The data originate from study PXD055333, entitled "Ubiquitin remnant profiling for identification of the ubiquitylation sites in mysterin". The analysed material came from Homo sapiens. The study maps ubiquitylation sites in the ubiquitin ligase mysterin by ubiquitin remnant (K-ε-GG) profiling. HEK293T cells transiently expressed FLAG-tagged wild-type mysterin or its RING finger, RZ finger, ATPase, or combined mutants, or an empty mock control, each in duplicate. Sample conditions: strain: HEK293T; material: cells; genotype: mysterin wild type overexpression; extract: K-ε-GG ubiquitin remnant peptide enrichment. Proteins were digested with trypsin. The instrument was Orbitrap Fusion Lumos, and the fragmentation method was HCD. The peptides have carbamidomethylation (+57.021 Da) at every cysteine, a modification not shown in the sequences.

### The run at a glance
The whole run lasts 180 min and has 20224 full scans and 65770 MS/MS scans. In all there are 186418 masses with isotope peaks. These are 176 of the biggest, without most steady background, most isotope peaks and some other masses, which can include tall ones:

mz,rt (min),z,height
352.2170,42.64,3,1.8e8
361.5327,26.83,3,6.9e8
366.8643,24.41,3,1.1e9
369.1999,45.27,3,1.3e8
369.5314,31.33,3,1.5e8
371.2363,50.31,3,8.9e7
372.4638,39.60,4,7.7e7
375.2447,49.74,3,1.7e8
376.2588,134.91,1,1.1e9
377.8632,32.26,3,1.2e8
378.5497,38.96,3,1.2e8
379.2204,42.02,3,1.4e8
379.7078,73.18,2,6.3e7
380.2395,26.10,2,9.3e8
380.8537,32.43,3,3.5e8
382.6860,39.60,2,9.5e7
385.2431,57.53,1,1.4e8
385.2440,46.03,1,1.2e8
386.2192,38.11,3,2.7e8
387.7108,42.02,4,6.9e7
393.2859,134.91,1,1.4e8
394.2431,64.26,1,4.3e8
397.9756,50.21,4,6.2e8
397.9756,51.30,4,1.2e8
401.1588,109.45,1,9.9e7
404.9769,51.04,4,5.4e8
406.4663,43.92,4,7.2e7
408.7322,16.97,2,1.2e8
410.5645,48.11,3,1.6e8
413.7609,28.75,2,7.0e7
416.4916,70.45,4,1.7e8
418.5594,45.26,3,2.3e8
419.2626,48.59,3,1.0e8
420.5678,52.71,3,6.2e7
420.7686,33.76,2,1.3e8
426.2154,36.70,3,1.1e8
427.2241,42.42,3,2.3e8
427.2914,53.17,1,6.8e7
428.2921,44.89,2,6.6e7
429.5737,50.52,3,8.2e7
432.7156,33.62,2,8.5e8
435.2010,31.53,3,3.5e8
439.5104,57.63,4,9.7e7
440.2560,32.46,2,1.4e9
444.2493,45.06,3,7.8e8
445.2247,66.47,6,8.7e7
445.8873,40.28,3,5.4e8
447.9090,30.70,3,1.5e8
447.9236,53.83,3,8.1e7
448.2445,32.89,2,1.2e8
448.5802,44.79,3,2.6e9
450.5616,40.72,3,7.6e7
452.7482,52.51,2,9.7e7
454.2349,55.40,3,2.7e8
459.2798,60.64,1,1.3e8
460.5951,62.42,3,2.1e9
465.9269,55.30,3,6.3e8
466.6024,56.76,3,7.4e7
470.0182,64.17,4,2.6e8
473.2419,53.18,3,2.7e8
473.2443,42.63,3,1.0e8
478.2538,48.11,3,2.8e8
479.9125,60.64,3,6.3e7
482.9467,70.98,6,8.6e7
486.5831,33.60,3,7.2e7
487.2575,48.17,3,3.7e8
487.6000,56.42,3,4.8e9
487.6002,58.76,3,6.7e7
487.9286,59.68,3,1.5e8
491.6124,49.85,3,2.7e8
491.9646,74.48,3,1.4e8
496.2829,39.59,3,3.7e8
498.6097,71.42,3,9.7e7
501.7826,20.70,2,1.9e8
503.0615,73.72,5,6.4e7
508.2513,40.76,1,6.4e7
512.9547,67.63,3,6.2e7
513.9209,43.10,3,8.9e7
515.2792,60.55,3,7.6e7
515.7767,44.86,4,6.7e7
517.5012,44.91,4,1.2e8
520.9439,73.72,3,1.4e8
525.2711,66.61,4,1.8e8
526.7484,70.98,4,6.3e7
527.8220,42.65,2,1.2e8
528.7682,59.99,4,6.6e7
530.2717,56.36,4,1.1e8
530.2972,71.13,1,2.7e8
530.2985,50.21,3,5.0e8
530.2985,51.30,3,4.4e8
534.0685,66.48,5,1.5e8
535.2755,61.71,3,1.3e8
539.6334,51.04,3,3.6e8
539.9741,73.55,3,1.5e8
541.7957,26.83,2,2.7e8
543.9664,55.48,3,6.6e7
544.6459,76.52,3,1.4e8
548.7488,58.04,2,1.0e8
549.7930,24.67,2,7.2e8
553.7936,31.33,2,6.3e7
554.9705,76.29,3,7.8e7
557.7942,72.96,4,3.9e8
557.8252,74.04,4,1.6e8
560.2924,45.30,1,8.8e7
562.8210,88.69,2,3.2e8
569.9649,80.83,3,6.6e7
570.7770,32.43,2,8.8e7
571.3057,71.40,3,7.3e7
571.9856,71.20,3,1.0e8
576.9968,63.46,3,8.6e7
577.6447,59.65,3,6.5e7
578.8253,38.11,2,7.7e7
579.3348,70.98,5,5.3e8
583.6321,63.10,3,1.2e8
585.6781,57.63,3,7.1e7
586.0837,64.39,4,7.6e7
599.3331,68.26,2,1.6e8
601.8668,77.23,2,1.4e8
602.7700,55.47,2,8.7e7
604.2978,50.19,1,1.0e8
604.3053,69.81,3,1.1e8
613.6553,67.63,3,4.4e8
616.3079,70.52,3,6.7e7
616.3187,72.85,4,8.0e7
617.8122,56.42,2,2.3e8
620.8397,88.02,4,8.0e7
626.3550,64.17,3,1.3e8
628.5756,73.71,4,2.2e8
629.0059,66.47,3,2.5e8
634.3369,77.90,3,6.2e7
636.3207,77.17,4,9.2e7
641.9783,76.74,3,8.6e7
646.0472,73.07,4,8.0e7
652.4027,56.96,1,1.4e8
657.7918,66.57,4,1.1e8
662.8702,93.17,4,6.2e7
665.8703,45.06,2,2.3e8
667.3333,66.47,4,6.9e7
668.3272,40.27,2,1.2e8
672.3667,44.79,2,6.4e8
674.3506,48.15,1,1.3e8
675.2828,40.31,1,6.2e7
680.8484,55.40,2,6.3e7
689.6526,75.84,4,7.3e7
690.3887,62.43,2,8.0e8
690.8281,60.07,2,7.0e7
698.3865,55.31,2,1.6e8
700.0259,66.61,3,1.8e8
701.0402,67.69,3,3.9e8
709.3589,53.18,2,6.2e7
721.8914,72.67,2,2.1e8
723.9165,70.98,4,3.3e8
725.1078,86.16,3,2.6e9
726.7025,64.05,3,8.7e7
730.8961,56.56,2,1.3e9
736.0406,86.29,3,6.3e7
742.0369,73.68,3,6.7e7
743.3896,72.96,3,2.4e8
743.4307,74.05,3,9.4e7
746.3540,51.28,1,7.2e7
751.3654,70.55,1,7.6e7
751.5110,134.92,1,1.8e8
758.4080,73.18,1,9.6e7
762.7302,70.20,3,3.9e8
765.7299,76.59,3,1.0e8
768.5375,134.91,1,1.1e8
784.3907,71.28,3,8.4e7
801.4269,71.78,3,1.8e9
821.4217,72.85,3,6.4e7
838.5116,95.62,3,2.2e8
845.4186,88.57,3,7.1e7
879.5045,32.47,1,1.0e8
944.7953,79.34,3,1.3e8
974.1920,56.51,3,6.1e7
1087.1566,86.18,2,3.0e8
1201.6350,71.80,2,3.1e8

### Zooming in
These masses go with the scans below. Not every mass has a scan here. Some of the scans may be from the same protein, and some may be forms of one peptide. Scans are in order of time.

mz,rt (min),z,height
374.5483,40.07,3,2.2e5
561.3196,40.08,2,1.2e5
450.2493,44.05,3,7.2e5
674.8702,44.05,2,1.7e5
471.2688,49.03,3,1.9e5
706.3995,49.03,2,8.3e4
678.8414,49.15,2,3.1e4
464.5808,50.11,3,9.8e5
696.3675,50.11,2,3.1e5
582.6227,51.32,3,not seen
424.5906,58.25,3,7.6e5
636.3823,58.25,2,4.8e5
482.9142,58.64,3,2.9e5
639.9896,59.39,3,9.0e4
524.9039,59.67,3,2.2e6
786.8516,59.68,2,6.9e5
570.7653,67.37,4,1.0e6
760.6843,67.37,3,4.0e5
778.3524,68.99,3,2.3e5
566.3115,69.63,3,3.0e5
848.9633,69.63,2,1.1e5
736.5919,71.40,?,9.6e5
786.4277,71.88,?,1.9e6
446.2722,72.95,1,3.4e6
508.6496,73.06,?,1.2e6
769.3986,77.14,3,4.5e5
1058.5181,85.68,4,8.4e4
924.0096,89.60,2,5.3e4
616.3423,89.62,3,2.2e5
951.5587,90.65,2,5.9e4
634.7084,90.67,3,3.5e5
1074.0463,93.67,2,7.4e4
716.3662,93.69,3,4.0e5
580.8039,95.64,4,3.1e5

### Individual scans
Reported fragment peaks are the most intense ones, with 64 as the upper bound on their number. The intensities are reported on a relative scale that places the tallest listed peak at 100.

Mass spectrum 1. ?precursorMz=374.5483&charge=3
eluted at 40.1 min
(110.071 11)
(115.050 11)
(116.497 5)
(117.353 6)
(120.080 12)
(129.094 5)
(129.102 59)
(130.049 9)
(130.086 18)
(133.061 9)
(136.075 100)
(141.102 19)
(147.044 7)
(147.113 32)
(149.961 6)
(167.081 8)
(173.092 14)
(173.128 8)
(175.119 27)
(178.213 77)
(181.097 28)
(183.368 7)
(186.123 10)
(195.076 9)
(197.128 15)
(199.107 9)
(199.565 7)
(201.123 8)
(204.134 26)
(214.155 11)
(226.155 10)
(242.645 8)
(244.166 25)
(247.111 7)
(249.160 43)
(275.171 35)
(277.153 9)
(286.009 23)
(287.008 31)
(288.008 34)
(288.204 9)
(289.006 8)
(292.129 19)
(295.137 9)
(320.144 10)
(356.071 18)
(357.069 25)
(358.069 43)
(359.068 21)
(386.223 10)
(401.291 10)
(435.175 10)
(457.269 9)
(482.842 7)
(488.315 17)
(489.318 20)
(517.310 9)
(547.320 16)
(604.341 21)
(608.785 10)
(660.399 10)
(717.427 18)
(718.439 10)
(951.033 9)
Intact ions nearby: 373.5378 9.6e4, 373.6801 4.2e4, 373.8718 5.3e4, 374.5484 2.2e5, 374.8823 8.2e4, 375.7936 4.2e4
Assignment: LYQLSK[GG]AGK
Estimated probability: 0.99
Identified fragments:
| m/z | ion |
|---|---|
| 129.102 | y1-H2O |
| 130.086 | y1-NH3 |
| 136.075 | imm(Y) |
| 147.113 | y1 |
| 186.123 | y2-H2O |
| 204.134 | y2 |
| 249.160 | a2 |
| 275.171 | y3 |
| 277.153 | b2 |
| 517.310 | y4 |
| 604.341 | y5 |
| 717.427 | y6 |

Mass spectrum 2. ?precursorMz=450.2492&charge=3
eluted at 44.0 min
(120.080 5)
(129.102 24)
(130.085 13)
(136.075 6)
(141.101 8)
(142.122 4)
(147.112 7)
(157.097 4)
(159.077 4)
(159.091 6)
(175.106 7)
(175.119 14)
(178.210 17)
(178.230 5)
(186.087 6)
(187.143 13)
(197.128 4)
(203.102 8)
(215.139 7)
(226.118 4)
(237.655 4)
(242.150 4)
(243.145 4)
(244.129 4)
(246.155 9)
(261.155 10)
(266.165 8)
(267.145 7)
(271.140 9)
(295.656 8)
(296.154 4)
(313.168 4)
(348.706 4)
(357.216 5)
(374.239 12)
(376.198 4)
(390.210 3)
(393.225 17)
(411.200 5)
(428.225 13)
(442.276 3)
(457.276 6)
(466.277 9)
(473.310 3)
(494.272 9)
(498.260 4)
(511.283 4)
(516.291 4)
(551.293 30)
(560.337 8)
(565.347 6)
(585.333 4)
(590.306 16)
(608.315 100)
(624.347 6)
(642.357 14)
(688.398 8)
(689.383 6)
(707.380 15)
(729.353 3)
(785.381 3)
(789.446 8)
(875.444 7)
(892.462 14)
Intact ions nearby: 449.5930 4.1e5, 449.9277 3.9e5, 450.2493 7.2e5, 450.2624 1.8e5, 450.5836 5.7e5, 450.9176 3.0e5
Assignment: LTK[GG]GQVGGTFAR
Estimated probability: 0.99
Identified fragments:
| m/z | ion |
|---|---|
| 120.080 | imm(F) |
| 129.102 | internal VG-CO |
| 157.097 | internal VG |
| 159.077 | internal GT |
| 175.119 | y1 |
| 186.087 | internal GQ |
| 187.143 | a2 |
| 197.128 | b2-H2O |
| 215.139 | b2 |
| 246.155 | y2 |
| 267.145 | y5-H2O++ |
| 295.656 | y6-H2O++ |
| 313.168 | b5-NH3++ |
| 376.198 | y3-NH3 |
| 393.225 | y3 |
| 428.225 | internal K[GG]GQ |
| 457.276 | b3 |
| 494.272 | y4 |
| 551.293 | y5 |
| 590.306 | y6-H2O |
| 608.315 | y6 |
| 624.347 | b5-H2O |
| 642.357 | b5 |
| 707.380 | y7 |
| 892.462 | y9 |

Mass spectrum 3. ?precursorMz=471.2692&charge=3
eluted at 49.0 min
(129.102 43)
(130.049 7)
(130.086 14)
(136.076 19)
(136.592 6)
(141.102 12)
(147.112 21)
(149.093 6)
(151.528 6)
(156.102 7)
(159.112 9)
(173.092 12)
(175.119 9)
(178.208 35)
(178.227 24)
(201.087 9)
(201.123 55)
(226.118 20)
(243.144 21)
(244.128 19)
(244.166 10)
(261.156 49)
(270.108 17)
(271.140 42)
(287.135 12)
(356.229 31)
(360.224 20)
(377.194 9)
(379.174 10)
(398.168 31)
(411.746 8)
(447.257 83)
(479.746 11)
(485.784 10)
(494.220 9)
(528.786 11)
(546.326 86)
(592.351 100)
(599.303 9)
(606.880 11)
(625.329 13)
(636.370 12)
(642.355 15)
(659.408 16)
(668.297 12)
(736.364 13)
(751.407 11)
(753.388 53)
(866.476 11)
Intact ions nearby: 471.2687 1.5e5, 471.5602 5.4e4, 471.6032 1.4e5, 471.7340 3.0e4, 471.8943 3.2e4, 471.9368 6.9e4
Assignment: LK[GG]PGDQLVSVNK
Estimated probability: 0.99
Identified fragments:
| m/z | ion |
|---|---|
| 129.102 | y1-H2O |
| 130.086 | y1-NH3 |
| 147.112 | y1 |
| 243.144 | y2-H2O |
| 244.128 | y2-NH3 |
| 261.156 | y2 |
| 270.108 | internal PGD |
| 356.229 | b2 |
| 360.224 | y3 |
| 377.194 | b6++ |
| 398.168 | internal PGDQ |
| 447.257 | y4 |
| 528.786 | y10++ |
| 546.326 | y5 |
| 625.329 | b5 |
| 659.408 | y6 |
| 736.364 | b6-NH3 |
| 753.388 | b6 |
| 866.476 | b7 |

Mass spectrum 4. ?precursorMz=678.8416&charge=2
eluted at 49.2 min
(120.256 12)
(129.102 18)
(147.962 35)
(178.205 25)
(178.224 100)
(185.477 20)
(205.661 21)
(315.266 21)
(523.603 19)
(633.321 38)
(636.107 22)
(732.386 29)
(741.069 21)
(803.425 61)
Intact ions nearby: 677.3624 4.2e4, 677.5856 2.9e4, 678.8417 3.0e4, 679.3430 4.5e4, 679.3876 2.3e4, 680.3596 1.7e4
Assignment: [Gln->pyro-Glu]-QEAK[GG]AVVEETR
Estimated probability: 0.90
Identified fragments:
| m/z | ion |
|---|---|
| 633.321 | y5 |
| 732.386 | y6 |
| 803.425 | y7 |

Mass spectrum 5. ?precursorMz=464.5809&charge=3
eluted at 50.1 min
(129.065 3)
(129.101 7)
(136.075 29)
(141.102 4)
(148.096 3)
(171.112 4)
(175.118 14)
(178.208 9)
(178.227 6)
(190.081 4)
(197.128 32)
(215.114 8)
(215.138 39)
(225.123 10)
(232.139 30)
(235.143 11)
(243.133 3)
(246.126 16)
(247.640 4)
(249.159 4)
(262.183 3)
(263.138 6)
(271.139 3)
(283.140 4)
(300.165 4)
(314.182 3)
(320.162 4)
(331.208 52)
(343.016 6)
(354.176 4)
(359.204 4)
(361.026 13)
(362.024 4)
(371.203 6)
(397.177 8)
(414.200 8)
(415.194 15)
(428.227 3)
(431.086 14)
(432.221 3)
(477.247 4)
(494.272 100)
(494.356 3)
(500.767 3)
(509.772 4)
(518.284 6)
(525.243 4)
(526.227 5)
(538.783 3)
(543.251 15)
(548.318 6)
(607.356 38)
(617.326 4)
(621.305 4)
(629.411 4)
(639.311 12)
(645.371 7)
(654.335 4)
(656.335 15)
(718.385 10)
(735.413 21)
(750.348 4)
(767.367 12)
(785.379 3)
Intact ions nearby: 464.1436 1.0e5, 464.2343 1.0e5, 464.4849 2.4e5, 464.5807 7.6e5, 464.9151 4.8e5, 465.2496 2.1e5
Assignment: IGDK[GG]EGALTAFR
Estimated probability: 0.90
Identified fragments:
| m/z | ion |
|---|---|
| 171.112 | b2 |
| 175.118 | y1 |
| 247.640 | y4++ |
| 320.162 | b5-H2O++ |
| 359.204 | y7-H2O++ |
| 415.194 | internal GDK[GG] |
| 477.247 | y4-NH3 |
| 494.272 | y4 |
| 607.356 | y5 |
| 639.311 | b5-H2O |
| 718.385 | y7-NH3 |
| 735.413 | y7 |
| 767.367 | b7-H2O |
| 785.379 | b7 |

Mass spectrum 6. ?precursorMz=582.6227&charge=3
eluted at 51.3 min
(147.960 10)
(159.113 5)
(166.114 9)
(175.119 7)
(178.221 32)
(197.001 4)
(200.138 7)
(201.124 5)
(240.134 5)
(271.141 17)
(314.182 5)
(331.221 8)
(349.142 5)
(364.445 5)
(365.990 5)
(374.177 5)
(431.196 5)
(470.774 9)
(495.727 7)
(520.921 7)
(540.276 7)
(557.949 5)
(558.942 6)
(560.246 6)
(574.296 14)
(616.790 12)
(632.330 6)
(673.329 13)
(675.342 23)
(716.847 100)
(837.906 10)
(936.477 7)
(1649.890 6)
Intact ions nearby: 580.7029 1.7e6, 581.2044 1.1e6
Assignment: AK[GG]SLIEEGGDWDRR
Estimated probability: 0.99
Identified fragments:
| m/z | ion |
|---|---|
| 166.114 | y2++ |
| 175.119 | y1 |
| 201.124 | internal SL |
| 314.182 | b2 |
| 331.221 | y2 |
| 374.177 | y5++ |
| 431.196 | y7++ |
| 495.727 | y8++ |
| 560.246 | y9++ |
| 616.790 | y10++ |
| 632.330 | y4 |
| 673.329 | y11++ |
| 716.847 | y12++ |
| 837.906 | y13++ |

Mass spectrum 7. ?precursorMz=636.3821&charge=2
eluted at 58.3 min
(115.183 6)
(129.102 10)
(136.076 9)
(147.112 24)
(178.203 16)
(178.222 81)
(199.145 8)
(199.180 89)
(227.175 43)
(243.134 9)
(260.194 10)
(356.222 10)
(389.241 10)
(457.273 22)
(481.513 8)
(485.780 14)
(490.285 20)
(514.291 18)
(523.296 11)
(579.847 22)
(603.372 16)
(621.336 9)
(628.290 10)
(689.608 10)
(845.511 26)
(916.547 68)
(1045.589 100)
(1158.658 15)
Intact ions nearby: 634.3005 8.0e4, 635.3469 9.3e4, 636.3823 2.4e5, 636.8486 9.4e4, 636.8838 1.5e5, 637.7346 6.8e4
Assignment: LLEAK[GG]ITELK
Estimated probability: 0.99
Identified fragments:
| m/z | ion |
|---|---|
| 129.102 | y1-H2O |
| 147.112 | y1 |
| 199.180 | a2 |
| 227.175 | b2 |
| 243.134 | internal LE |
| 260.194 | y2 |
| 356.222 | b3 |
| 389.241 | y3 |
| 490.285 | y4 |
| 514.291 | y8-H2O++ |
| 523.296 | y8++ |
| 579.847 | y9++ |
| 603.372 | y5 |
| 845.511 | y6 |
| 916.547 | y7 |
| 1045.589 | y8 |
| 1158.658 | y9 |

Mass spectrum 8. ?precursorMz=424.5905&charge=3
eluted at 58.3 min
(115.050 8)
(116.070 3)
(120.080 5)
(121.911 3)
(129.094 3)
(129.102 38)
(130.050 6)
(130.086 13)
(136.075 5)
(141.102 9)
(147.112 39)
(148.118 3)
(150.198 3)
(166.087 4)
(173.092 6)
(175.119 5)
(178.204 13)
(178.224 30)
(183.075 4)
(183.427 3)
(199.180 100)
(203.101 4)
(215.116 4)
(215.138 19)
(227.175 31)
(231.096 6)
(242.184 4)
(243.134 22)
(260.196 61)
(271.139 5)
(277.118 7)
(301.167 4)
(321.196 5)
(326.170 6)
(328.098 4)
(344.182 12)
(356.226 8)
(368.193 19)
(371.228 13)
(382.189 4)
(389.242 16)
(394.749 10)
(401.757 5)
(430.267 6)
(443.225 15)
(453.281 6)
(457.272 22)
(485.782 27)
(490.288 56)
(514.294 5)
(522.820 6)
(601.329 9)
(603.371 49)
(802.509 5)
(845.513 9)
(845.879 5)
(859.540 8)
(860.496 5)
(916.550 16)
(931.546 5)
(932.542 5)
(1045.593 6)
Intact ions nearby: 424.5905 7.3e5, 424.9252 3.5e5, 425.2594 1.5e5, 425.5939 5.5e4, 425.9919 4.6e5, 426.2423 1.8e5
Same neutral mass as scan 7, in a different charge state and at about the same time. Recurring here: that scan's y1, y2, y3, y4, y5, y6, y7 and y8.
Assignment: LLEAK[GG]ITELK
Estimated probability: 0.99
Identified fragments:
| m/z | ion |
|---|---|
| 129.102 | y1-H2O |
| 130.086 | y1-NH3 |
| 147.112 | y1 |
| 148.118 | y1 isotope |
| 199.180 | a2 |
| 203.101 | internal TE-CO |
| 215.138 | internal IT |
| 227.175 | b2 |
| 231.096 | internal TE |
| 243.134 | internal LE |
| 260.196 | y2 |
| 326.170 | internal ITE-H2O |
| 344.182 | internal ITE |
| 371.228 | y3-H2O |
| 389.242 | y3 |
| 443.225 | internal EAK[GG] |
| 490.288 | y4 |
| 514.294 | y8-H2O++ |
| 603.371 | y5 |
| 845.513 | y6 |
| 916.550 | y7 |
| 1045.593 | y8 |

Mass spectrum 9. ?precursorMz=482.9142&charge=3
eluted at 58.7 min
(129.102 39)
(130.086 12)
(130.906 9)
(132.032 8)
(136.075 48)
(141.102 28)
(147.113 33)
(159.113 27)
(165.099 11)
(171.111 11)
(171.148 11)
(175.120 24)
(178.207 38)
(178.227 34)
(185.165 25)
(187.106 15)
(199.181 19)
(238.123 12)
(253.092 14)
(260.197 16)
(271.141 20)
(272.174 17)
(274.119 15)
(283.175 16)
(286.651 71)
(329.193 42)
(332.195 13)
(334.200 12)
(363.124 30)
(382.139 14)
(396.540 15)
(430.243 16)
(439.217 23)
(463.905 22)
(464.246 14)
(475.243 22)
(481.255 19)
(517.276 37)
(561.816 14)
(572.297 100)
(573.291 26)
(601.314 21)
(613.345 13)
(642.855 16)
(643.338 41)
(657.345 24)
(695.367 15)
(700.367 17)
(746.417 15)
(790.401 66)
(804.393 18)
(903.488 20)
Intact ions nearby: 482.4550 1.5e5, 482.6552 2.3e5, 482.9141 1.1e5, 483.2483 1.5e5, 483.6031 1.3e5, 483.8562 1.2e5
Assignment: K[GG]DWLFAPHYR
Estimated probability: 0.99
Identified fragments:
| m/z | ion |
|---|---|
| 136.075 | imm(Y) |
| 175.120 | y1 |
| 238.123 | y3++ |
| 286.651 | y4++ |
| 475.243 | y3 |
| 572.297 | y4 |
| 643.338 | y5 |
| 657.345 | b4 |
| 790.401 | y6 |
| 903.488 | y7 |

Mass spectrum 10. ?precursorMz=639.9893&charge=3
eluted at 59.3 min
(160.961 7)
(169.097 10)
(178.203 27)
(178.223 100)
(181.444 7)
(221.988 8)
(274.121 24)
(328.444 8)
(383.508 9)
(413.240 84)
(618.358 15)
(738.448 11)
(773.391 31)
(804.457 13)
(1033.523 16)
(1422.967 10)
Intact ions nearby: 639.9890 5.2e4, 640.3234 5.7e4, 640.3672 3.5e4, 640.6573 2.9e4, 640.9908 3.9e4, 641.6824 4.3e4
Assignment: LCVPAMNVNDSVTK[GG]QK
Estimated probability: 0.85
Identified fragments:
| m/z | ion |
|---|---|
| 274.121 | b2 |
| 618.358 | y4 |
| 773.391 | y13++ |
| 804.457 | y6 |
| 1033.523 | y8 |

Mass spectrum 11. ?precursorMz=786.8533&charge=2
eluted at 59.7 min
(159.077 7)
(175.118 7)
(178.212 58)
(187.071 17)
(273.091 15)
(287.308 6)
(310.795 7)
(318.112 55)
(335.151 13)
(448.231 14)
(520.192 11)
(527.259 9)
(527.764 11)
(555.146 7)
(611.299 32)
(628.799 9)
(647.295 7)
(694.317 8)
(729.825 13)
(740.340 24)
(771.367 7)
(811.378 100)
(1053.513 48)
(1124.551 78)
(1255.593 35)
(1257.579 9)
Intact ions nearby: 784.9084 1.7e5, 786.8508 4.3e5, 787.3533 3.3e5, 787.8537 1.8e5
Assignment: DAMMAK[GG]AEYLCR
Estimated probability: 0.99
Identified fragments:
| m/z | ion |
|---|---|
| 159.077 | a2 |
| 175.118 | y1 |
| 187.071 | b2 |
| 318.112 | b3 |
| 335.151 | y2 |
| 448.231 | y3 |
| 520.192 | b5 |
| 527.259 | y7++ |
| 527.764 | y7++ isotope |
| 611.299 | y4 |
| 740.340 | y5 |
| 811.378 | y6 |
| 1053.513 | y7 |
| 1124.551 | y8 |
| 1255.593 | y9 |

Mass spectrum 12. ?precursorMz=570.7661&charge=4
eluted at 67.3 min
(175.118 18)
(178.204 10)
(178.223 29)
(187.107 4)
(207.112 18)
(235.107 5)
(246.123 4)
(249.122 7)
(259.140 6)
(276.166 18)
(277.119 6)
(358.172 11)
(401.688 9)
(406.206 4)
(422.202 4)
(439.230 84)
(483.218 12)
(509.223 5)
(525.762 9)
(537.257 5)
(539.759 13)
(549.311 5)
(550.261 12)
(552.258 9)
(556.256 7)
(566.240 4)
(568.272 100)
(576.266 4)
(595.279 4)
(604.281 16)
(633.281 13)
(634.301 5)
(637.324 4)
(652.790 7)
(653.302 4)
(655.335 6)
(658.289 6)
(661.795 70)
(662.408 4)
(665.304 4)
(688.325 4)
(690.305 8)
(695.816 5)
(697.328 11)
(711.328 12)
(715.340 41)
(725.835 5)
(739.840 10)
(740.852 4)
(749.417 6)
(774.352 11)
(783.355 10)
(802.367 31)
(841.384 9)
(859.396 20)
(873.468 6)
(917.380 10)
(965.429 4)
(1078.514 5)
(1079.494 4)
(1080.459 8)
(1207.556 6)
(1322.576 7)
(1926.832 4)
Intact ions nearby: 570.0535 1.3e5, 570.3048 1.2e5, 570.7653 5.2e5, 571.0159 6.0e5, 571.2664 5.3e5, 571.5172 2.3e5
Assignment: K[GG]YCVHYLEDVGSFEYTR
Estimated probability: 0.99
Identified fragments:
| m/z | ion |
|---|---|
| 175.118 | y1 |
| 207.112 | internal SF-CO |
| 235.107 | internal SF |
| 249.122 | internal FE-CO |
| 259.140 | y2-NH3 |
| 276.166 | y2 |
| 277.119 | internal FE |
| 358.172 | y5++ |
| 401.688 | b5++ |
| 406.206 | b2 |
| 422.202 | y3-NH3 |
| 439.230 | y3 |
| 483.218 | b6++ |
| 539.759 | b7++ |
| 550.261 | y4-H2O |
| 566.240 | b3 |
| 568.272 | y4 |
| 595.279 | b8-H2O++ |
| 604.281 | b8++ |
| 652.790 | b9-H2O++ |
| 661.795 | b9++ |
| 665.304 | b4 |
| 697.328 | y5-H2O |
| 711.328 | b10++ |
| 715.340 | y5 |
| 739.840 | b11++ |
| 774.352 | b12-H2O++ |
| 783.355 | b12++ |
| 802.367 | b5 |
| 841.384 | y7-H2O |
| 859.396 | y7 |
| 965.429 | b6 |
| 1078.514 | b7 |
| 1207.556 | b8 |
| 1322.576 | b9 |

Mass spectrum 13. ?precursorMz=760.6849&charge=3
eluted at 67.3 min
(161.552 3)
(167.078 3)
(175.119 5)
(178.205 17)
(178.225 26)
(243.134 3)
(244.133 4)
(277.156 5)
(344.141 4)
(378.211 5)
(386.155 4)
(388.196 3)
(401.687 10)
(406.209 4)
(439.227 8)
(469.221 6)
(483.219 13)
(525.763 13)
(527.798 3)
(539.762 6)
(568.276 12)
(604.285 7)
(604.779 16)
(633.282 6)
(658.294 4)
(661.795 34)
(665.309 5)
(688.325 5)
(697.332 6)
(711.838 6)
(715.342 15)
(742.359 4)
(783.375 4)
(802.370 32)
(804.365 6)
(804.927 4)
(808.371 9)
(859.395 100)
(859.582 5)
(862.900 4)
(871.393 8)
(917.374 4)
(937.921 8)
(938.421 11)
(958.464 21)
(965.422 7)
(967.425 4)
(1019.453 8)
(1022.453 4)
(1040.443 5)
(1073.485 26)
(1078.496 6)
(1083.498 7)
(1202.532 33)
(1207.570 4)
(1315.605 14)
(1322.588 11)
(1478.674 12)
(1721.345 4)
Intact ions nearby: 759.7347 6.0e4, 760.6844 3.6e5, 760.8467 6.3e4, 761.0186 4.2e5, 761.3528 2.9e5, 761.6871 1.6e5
The same neutral mass as scan 12, at another charge and at about the same time. Shared peaks include scan 12's b8++, b9, b9++, y1, y3, y4, y5 and y7.
Assignment: K[GG]YCVHYLEDVGSFEYTR
Estimated probability: 0.99
Identified fragments:
| m/z | ion |
|---|---|
| 175.119 | y1 |
| 243.134 | internal LE |
| 277.156 | internal YL |
| 378.211 | a2 |
| 388.196 | b2-H2O |
| 401.687 | b5++ |
| 406.209 | b2 |
| 439.227 | y3 |
| 483.219 | b6++ |
| 539.762 | b7++ |
| 568.276 | y4 |
| 604.285 | b8++ |
| 661.795 | b9++ |
| 665.309 | b4 |
| 697.332 | y5-H2O |
| 715.342 | y5 |
| 802.370 | b5 |
| 808.371 | y13++ |
| 859.395 | y7 |
| 937.921 | y15++ |
| 938.421 | y15++ isotope |
| 958.464 | y8 |
| 965.422 | b6 |
| 1019.453 | y16++ |
| 1073.485 | y9 |
| 1202.532 | y10 |
| 1207.570 | b8 |
| 1315.605 | y11 |
| 1322.588 | b9 |
| 1478.674 | b11 |

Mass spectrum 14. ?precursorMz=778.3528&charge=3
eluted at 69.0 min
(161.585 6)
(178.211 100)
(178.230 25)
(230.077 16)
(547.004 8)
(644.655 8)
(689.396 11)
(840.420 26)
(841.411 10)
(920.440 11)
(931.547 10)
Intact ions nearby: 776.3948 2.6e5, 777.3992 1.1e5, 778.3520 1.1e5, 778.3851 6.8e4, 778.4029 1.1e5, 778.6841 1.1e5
Assignment: DNYTCPTEEEYK[GG]AMVLQK
Estimated probability: 0.90
Identified fragments:
| m/z | ion |
|---|---|
| 230.077 | b2 |
| 689.396 | y6 |
| 840.420 | y13++ |
| 920.440 | y14++ |
| 931.547 | y7 |

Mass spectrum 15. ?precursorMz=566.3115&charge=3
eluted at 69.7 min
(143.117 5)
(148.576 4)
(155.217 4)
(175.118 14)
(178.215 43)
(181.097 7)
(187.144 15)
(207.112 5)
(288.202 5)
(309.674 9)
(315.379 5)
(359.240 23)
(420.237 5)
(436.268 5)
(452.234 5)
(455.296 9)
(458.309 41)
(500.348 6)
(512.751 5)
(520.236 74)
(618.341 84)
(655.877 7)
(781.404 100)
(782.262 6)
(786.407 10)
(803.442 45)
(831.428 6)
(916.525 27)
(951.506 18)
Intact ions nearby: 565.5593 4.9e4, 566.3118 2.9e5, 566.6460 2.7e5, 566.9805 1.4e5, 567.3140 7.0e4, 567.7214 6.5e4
Assignment: LK[GG]VYQGLYCVAIR
Estimated probability: 0.99
Identified fragments:
| m/z | ion |
|---|---|
| 175.118 | y1 |
| 288.202 | y2 |
| 309.674 | y5++ |
| 359.240 | y3 |
| 455.296 | b3 |
| 458.309 | y4 |
| 618.341 | y5 |
| 781.404 | y6 |
| 786.407 | b6-NH3 |
| 803.442 | b6 |
| 916.525 | b7 |
| 951.506 | y8 |

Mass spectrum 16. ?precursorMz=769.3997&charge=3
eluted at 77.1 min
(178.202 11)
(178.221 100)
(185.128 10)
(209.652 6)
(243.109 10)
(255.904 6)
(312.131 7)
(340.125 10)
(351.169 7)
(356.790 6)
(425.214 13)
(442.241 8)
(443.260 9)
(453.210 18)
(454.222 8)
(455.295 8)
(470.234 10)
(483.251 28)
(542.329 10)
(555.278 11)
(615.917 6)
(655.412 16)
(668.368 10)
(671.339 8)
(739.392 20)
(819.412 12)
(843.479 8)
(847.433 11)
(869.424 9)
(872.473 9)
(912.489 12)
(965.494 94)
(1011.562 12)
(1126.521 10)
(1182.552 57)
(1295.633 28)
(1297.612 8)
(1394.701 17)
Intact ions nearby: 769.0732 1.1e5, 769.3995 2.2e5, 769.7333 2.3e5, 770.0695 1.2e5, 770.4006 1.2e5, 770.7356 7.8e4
Assignment: GGAGNISLK[GG]VLGCPEALTGSYK
Estimated probability: 0.90
Identified fragments:
| m/z | ion |
|---|---|
| 185.128 | internal AL |
| 243.109 | b4 |
| 340.125 | b5-NH3 |
| 442.241 | a6 |
| 443.260 | internal SLK[GG] |
| 453.210 | b6-NH3 |
| 454.222 | y4 |
| 455.295 | internal LK[GG]V |
| 470.234 | b6 |
| 483.251 | y9++ |
| 542.329 | internal SLK[GG]V |
| 555.278 | y5 |
| 668.368 | y6 |
| 671.339 | b13++ |
| 739.392 | y7 |
| 912.489 | b9 |
| 965.494 | y9 |
| 1011.562 | b10 |
| 1182.552 | y11 |
| 1295.633 | y12 |
| 1394.701 | y13 |

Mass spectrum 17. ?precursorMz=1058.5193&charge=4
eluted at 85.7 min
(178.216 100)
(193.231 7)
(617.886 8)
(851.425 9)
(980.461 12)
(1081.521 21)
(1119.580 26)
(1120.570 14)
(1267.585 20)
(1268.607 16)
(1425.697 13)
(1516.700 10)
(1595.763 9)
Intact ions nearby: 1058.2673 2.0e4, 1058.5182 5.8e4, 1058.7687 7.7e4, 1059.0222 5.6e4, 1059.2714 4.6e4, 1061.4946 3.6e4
Assignment: TGYNK[GG]TVQIPITSENSTVGLSNTDVASAWTENYGLQEK via the M+1 peak
Estimated probability: 0.60
Identified fragments:
| m/z | ion |
|---|---|
| 851.425 | y7 |
| 980.461 | y8 |
| 1081.521 | y9 |
| 1119.580 | b9 |
| 1267.585 | y10 |
| 1595.763 | y14 |

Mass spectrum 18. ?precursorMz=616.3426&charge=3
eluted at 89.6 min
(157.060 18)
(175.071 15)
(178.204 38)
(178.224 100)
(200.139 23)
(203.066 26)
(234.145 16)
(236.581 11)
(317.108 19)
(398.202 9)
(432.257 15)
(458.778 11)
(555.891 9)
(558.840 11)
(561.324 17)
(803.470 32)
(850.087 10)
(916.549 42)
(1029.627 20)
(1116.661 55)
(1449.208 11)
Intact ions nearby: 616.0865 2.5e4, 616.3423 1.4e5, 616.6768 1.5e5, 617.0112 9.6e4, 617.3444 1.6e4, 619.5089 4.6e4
Assignment: SDNISTISILK[GG]DVLSK
Estimated probability: 0.99
Identified fragments:
| m/z | ion |
|---|---|
| 175.071 | a2 |
| 203.066 | b2 |
| 234.145 | y2 |
| 317.108 | b3 |
| 458.778 | y7++ |
| 558.840 | y9++ |
| 561.324 | y5 |
| 803.470 | y6 |
| 916.549 | y7 |
| 1029.627 | y8 |
| 1116.661 | y9 |

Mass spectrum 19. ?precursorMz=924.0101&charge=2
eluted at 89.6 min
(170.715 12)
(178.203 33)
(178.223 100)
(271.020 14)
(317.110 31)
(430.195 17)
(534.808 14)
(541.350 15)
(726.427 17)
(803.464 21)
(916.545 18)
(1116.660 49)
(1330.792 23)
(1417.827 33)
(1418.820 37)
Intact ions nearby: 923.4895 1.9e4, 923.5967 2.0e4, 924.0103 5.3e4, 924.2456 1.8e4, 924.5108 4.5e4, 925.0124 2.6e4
Same neutral mass as scan 18, in a different charge state and at about the same time. The peaks in common include that scan's b3, y6, y7 and y9.
Assignment: SDNISTISILK[GG]DVLSK
Estimated probability: 0.90
Identified fragments:
| m/z | ion |
|---|---|
| 317.110 | b3 |
| 430.195 | b4 |
| 803.464 | y6 |
| 916.545 | y7 |
| 1116.660 | y9 |
| 1330.792 | y11 |
| 1417.827 | y12 |
| 1418.820 | y12 isotope |

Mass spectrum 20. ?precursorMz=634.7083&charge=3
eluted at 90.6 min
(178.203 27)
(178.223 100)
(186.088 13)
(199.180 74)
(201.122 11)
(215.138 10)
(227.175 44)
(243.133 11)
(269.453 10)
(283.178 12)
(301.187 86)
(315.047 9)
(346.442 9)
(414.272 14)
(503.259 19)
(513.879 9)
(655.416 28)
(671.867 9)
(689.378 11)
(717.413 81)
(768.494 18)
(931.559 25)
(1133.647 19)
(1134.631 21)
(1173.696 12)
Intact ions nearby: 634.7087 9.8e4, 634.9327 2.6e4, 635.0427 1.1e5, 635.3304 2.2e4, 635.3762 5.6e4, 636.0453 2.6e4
Assignment: ILLEPYK[GG]YLLQLPGK
Estimated probability: 0.99
Identified fragments:
| m/z | ion |
|---|---|
| 199.180 | a2 |
| 215.138 | internal LE-CO |
| 227.175 | b2 |
| 243.133 | internal LE |
| 283.178 | y3-H2O |
| 301.187 | y3 |
| 414.272 | y4 |
| 503.259 | internal PYK[GG] |
| 655.416 | y6 |
| 717.413 | y11++ |
| 768.494 | y7 |
| 931.559 | y8 |
| 1134.631 | b8 |
| 1173.696 | y9 |

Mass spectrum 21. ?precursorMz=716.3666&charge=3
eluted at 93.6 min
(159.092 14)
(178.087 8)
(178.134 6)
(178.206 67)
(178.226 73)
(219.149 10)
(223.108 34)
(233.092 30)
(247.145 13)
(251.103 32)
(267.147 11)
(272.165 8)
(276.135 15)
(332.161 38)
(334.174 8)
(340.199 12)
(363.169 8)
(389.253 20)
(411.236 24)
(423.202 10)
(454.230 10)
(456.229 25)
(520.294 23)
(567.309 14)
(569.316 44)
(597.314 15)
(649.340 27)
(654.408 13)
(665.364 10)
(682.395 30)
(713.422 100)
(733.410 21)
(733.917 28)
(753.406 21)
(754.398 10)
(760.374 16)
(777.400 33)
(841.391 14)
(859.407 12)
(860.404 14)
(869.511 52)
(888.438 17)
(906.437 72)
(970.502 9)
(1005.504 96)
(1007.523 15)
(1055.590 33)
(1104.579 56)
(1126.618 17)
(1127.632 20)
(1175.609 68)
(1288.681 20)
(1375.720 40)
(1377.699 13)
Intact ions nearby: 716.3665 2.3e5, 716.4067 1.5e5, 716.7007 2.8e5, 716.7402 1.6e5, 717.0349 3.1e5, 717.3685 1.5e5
Assignment: YSVFFQSLAVVEQEMK[GG]K
Estimated probability: 0.98
Identified fragments:
| m/z | ion |
|---|---|
| 219.149 | internal VF-CO |
| 223.108 | a2 |
| 233.092 | b2-H2O |
| 247.145 | internal VF |
| 251.103 | b2 |
| 276.135 | internal FQ |
| 332.161 | b3-H2O |
| 363.169 | internal FQS |
| 389.253 | y2 |
| 423.202 | internal FFQ |
| 520.294 | y3 |
| 649.340 | y4 |
| 760.374 | y5-NH3 |
| 777.400 | y5 |
| 841.391 | b7-H2O |
| 859.407 | b7 |
| 860.404 | b7 isotope |
| 888.438 | y6-H2O |
| 906.437 | y6 |
| 1005.504 | y7 |
| 1104.579 | y8 |
| 1175.609 | y9 |
| 1288.681 | y10 |
| 1375.720 | y11 |

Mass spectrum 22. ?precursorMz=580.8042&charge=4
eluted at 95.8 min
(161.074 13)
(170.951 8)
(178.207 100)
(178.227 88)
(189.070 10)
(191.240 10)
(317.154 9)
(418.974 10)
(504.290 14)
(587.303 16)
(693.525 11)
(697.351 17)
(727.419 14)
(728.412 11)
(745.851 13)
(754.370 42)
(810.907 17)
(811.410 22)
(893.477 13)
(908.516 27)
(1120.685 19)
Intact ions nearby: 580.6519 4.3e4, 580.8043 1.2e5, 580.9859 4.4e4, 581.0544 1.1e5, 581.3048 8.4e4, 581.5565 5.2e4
Assignment: VGLTSEILNSFEHEFLSK[GG]R
Estimated probability: 0.90
Identified fragments:
| m/z | ion |
|---|---|
| 504.290 | y3 |
| 587.303 | b6 |
| 697.351 | y10++ |
| 745.851 | y11-NH3++ |
| 754.370 | y11++ |
| 810.907 | y12++ |
| 811.410 | y12++ isotope |
| 893.477 | y6 |

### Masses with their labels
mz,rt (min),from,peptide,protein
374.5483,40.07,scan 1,LYQLSK[GG]AGK,AHCYL1 (or a close relative)
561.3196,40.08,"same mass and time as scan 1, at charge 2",LYQLSK[GG]AGK,AHCYL1 (or a close relative)
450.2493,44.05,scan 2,LTK[GG]GQVGGTFAR,POLA2
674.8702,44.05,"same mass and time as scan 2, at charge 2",LTK[GG]GQVGGTFAR,POLA2
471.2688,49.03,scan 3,LK[GG]PGDQLVSVNK,STXBP4
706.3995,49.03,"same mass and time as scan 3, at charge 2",LK[GG]PGDQLVSVNK,STXBP4
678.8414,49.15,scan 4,[Gln->pyro-Glu]-QEAK[GG]AVVEETR,STXBP4
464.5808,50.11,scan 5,IGDK[GG]EGALTAFR,PSMD6
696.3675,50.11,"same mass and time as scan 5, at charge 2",IGDK[GG]EGALTAFR,PSMD6
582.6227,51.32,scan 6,AK[GG]SLIEEGGDWDRR,PSMD6
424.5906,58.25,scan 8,LLEAK[GG]ITELK,STXBP4
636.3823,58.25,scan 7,LLEAK[GG]ITELK,STXBP4
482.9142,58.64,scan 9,K[GG]DWLFAPHYR,PSMD6
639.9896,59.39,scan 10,LCVPAMNVNDSVTK[GG]QK,AHCYL1 (or a close relative)
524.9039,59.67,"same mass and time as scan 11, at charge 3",DAMMAK[GG]AEYLCR,PSMD6
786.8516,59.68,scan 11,DAMMAK[GG]AEYLCR,PSMD6
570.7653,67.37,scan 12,K[GG]YCVHYLEDVGSFEYTR,GGPS1
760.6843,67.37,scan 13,K[GG]YCVHYLEDVGSFEYTR,GGPS1
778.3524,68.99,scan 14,DNYTCPTEEEYK[GG]AMVLQK,GGPS1
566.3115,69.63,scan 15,LK[GG]VYQGLYCVAIR,PSMD6
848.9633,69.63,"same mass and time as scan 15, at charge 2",LK[GG]VYQGLYCVAIR,PSMD6
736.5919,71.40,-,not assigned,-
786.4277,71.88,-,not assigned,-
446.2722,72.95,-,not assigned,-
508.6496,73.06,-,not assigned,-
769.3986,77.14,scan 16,GGAGNISLK[GG]VLGCPEALTGSYK,POLA2
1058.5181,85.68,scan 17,TGYNK[GG]TVQIPITSENSTVGLSNTDVASAWTENYGLQEK via the M+1 peak (uncertain),"STXBP4, if the peptide is right"
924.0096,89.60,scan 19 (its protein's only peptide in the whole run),SDNISTISILK[GG]DVLSK,BBS7 (rests on one peptide)
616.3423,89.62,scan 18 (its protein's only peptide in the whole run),SDNISTISILK[GG]DVLSK,BBS7 (rests on one peptide)
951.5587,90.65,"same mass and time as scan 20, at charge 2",ILLEPYK[GG]YLLQLPGK,GGPS1
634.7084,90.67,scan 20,ILLEPYK[GG]YLLQLPGK,GGPS1
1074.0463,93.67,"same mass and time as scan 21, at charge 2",YSVFFQSLAVVEQEMK[GG]K,PSMD6
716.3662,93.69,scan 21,YSVFFQSLAVVEQEMK[GG]K,PSMD6
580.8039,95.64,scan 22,VGLTSEILNSFEHEFLSK[GG]R,POLA2

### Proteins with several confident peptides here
- Scans 1 and 10: 2 peptides of S-adenosylhomocysteine hydrolase-like protein 1 (AHCYL1, O43865). These scans cover residues 262-286 of its 530 residues. Each could also come from a close relative.
- Scans 2, 16 and 22: 3 peptides of DNA polymerase alpha subunit B (POLA2, Q14181). These scans cover residues 55-73, 186-207 and 562-573 of its 598 residues.
- Scans 3, 4, 7 and 8: 3 peptides of Syntaxin-binding protein 4 (STXBP4, Q6ZWJ1). These scans cover residues 64-75, 337-347 and 376-385 of its 553 residues. Scan 17 may belong here too.
- Scans 5, 6, 9, 11, 15 and 21: 6 peptides of 26S proteasome non-ATPase regulatory subunit 6 (PSMD6, Q15008). These scans cover residues 102-125, 164-177, 180-192 and 268-293 of its 389 residues.
- Scans 12, 13, 14 and 20: 3 peptides of Geranylgeranyl pyrophosphate synthase (GGPS1, O95749). These scans cover residues 11-25, 134-151 and 245-261 of its 300 residues.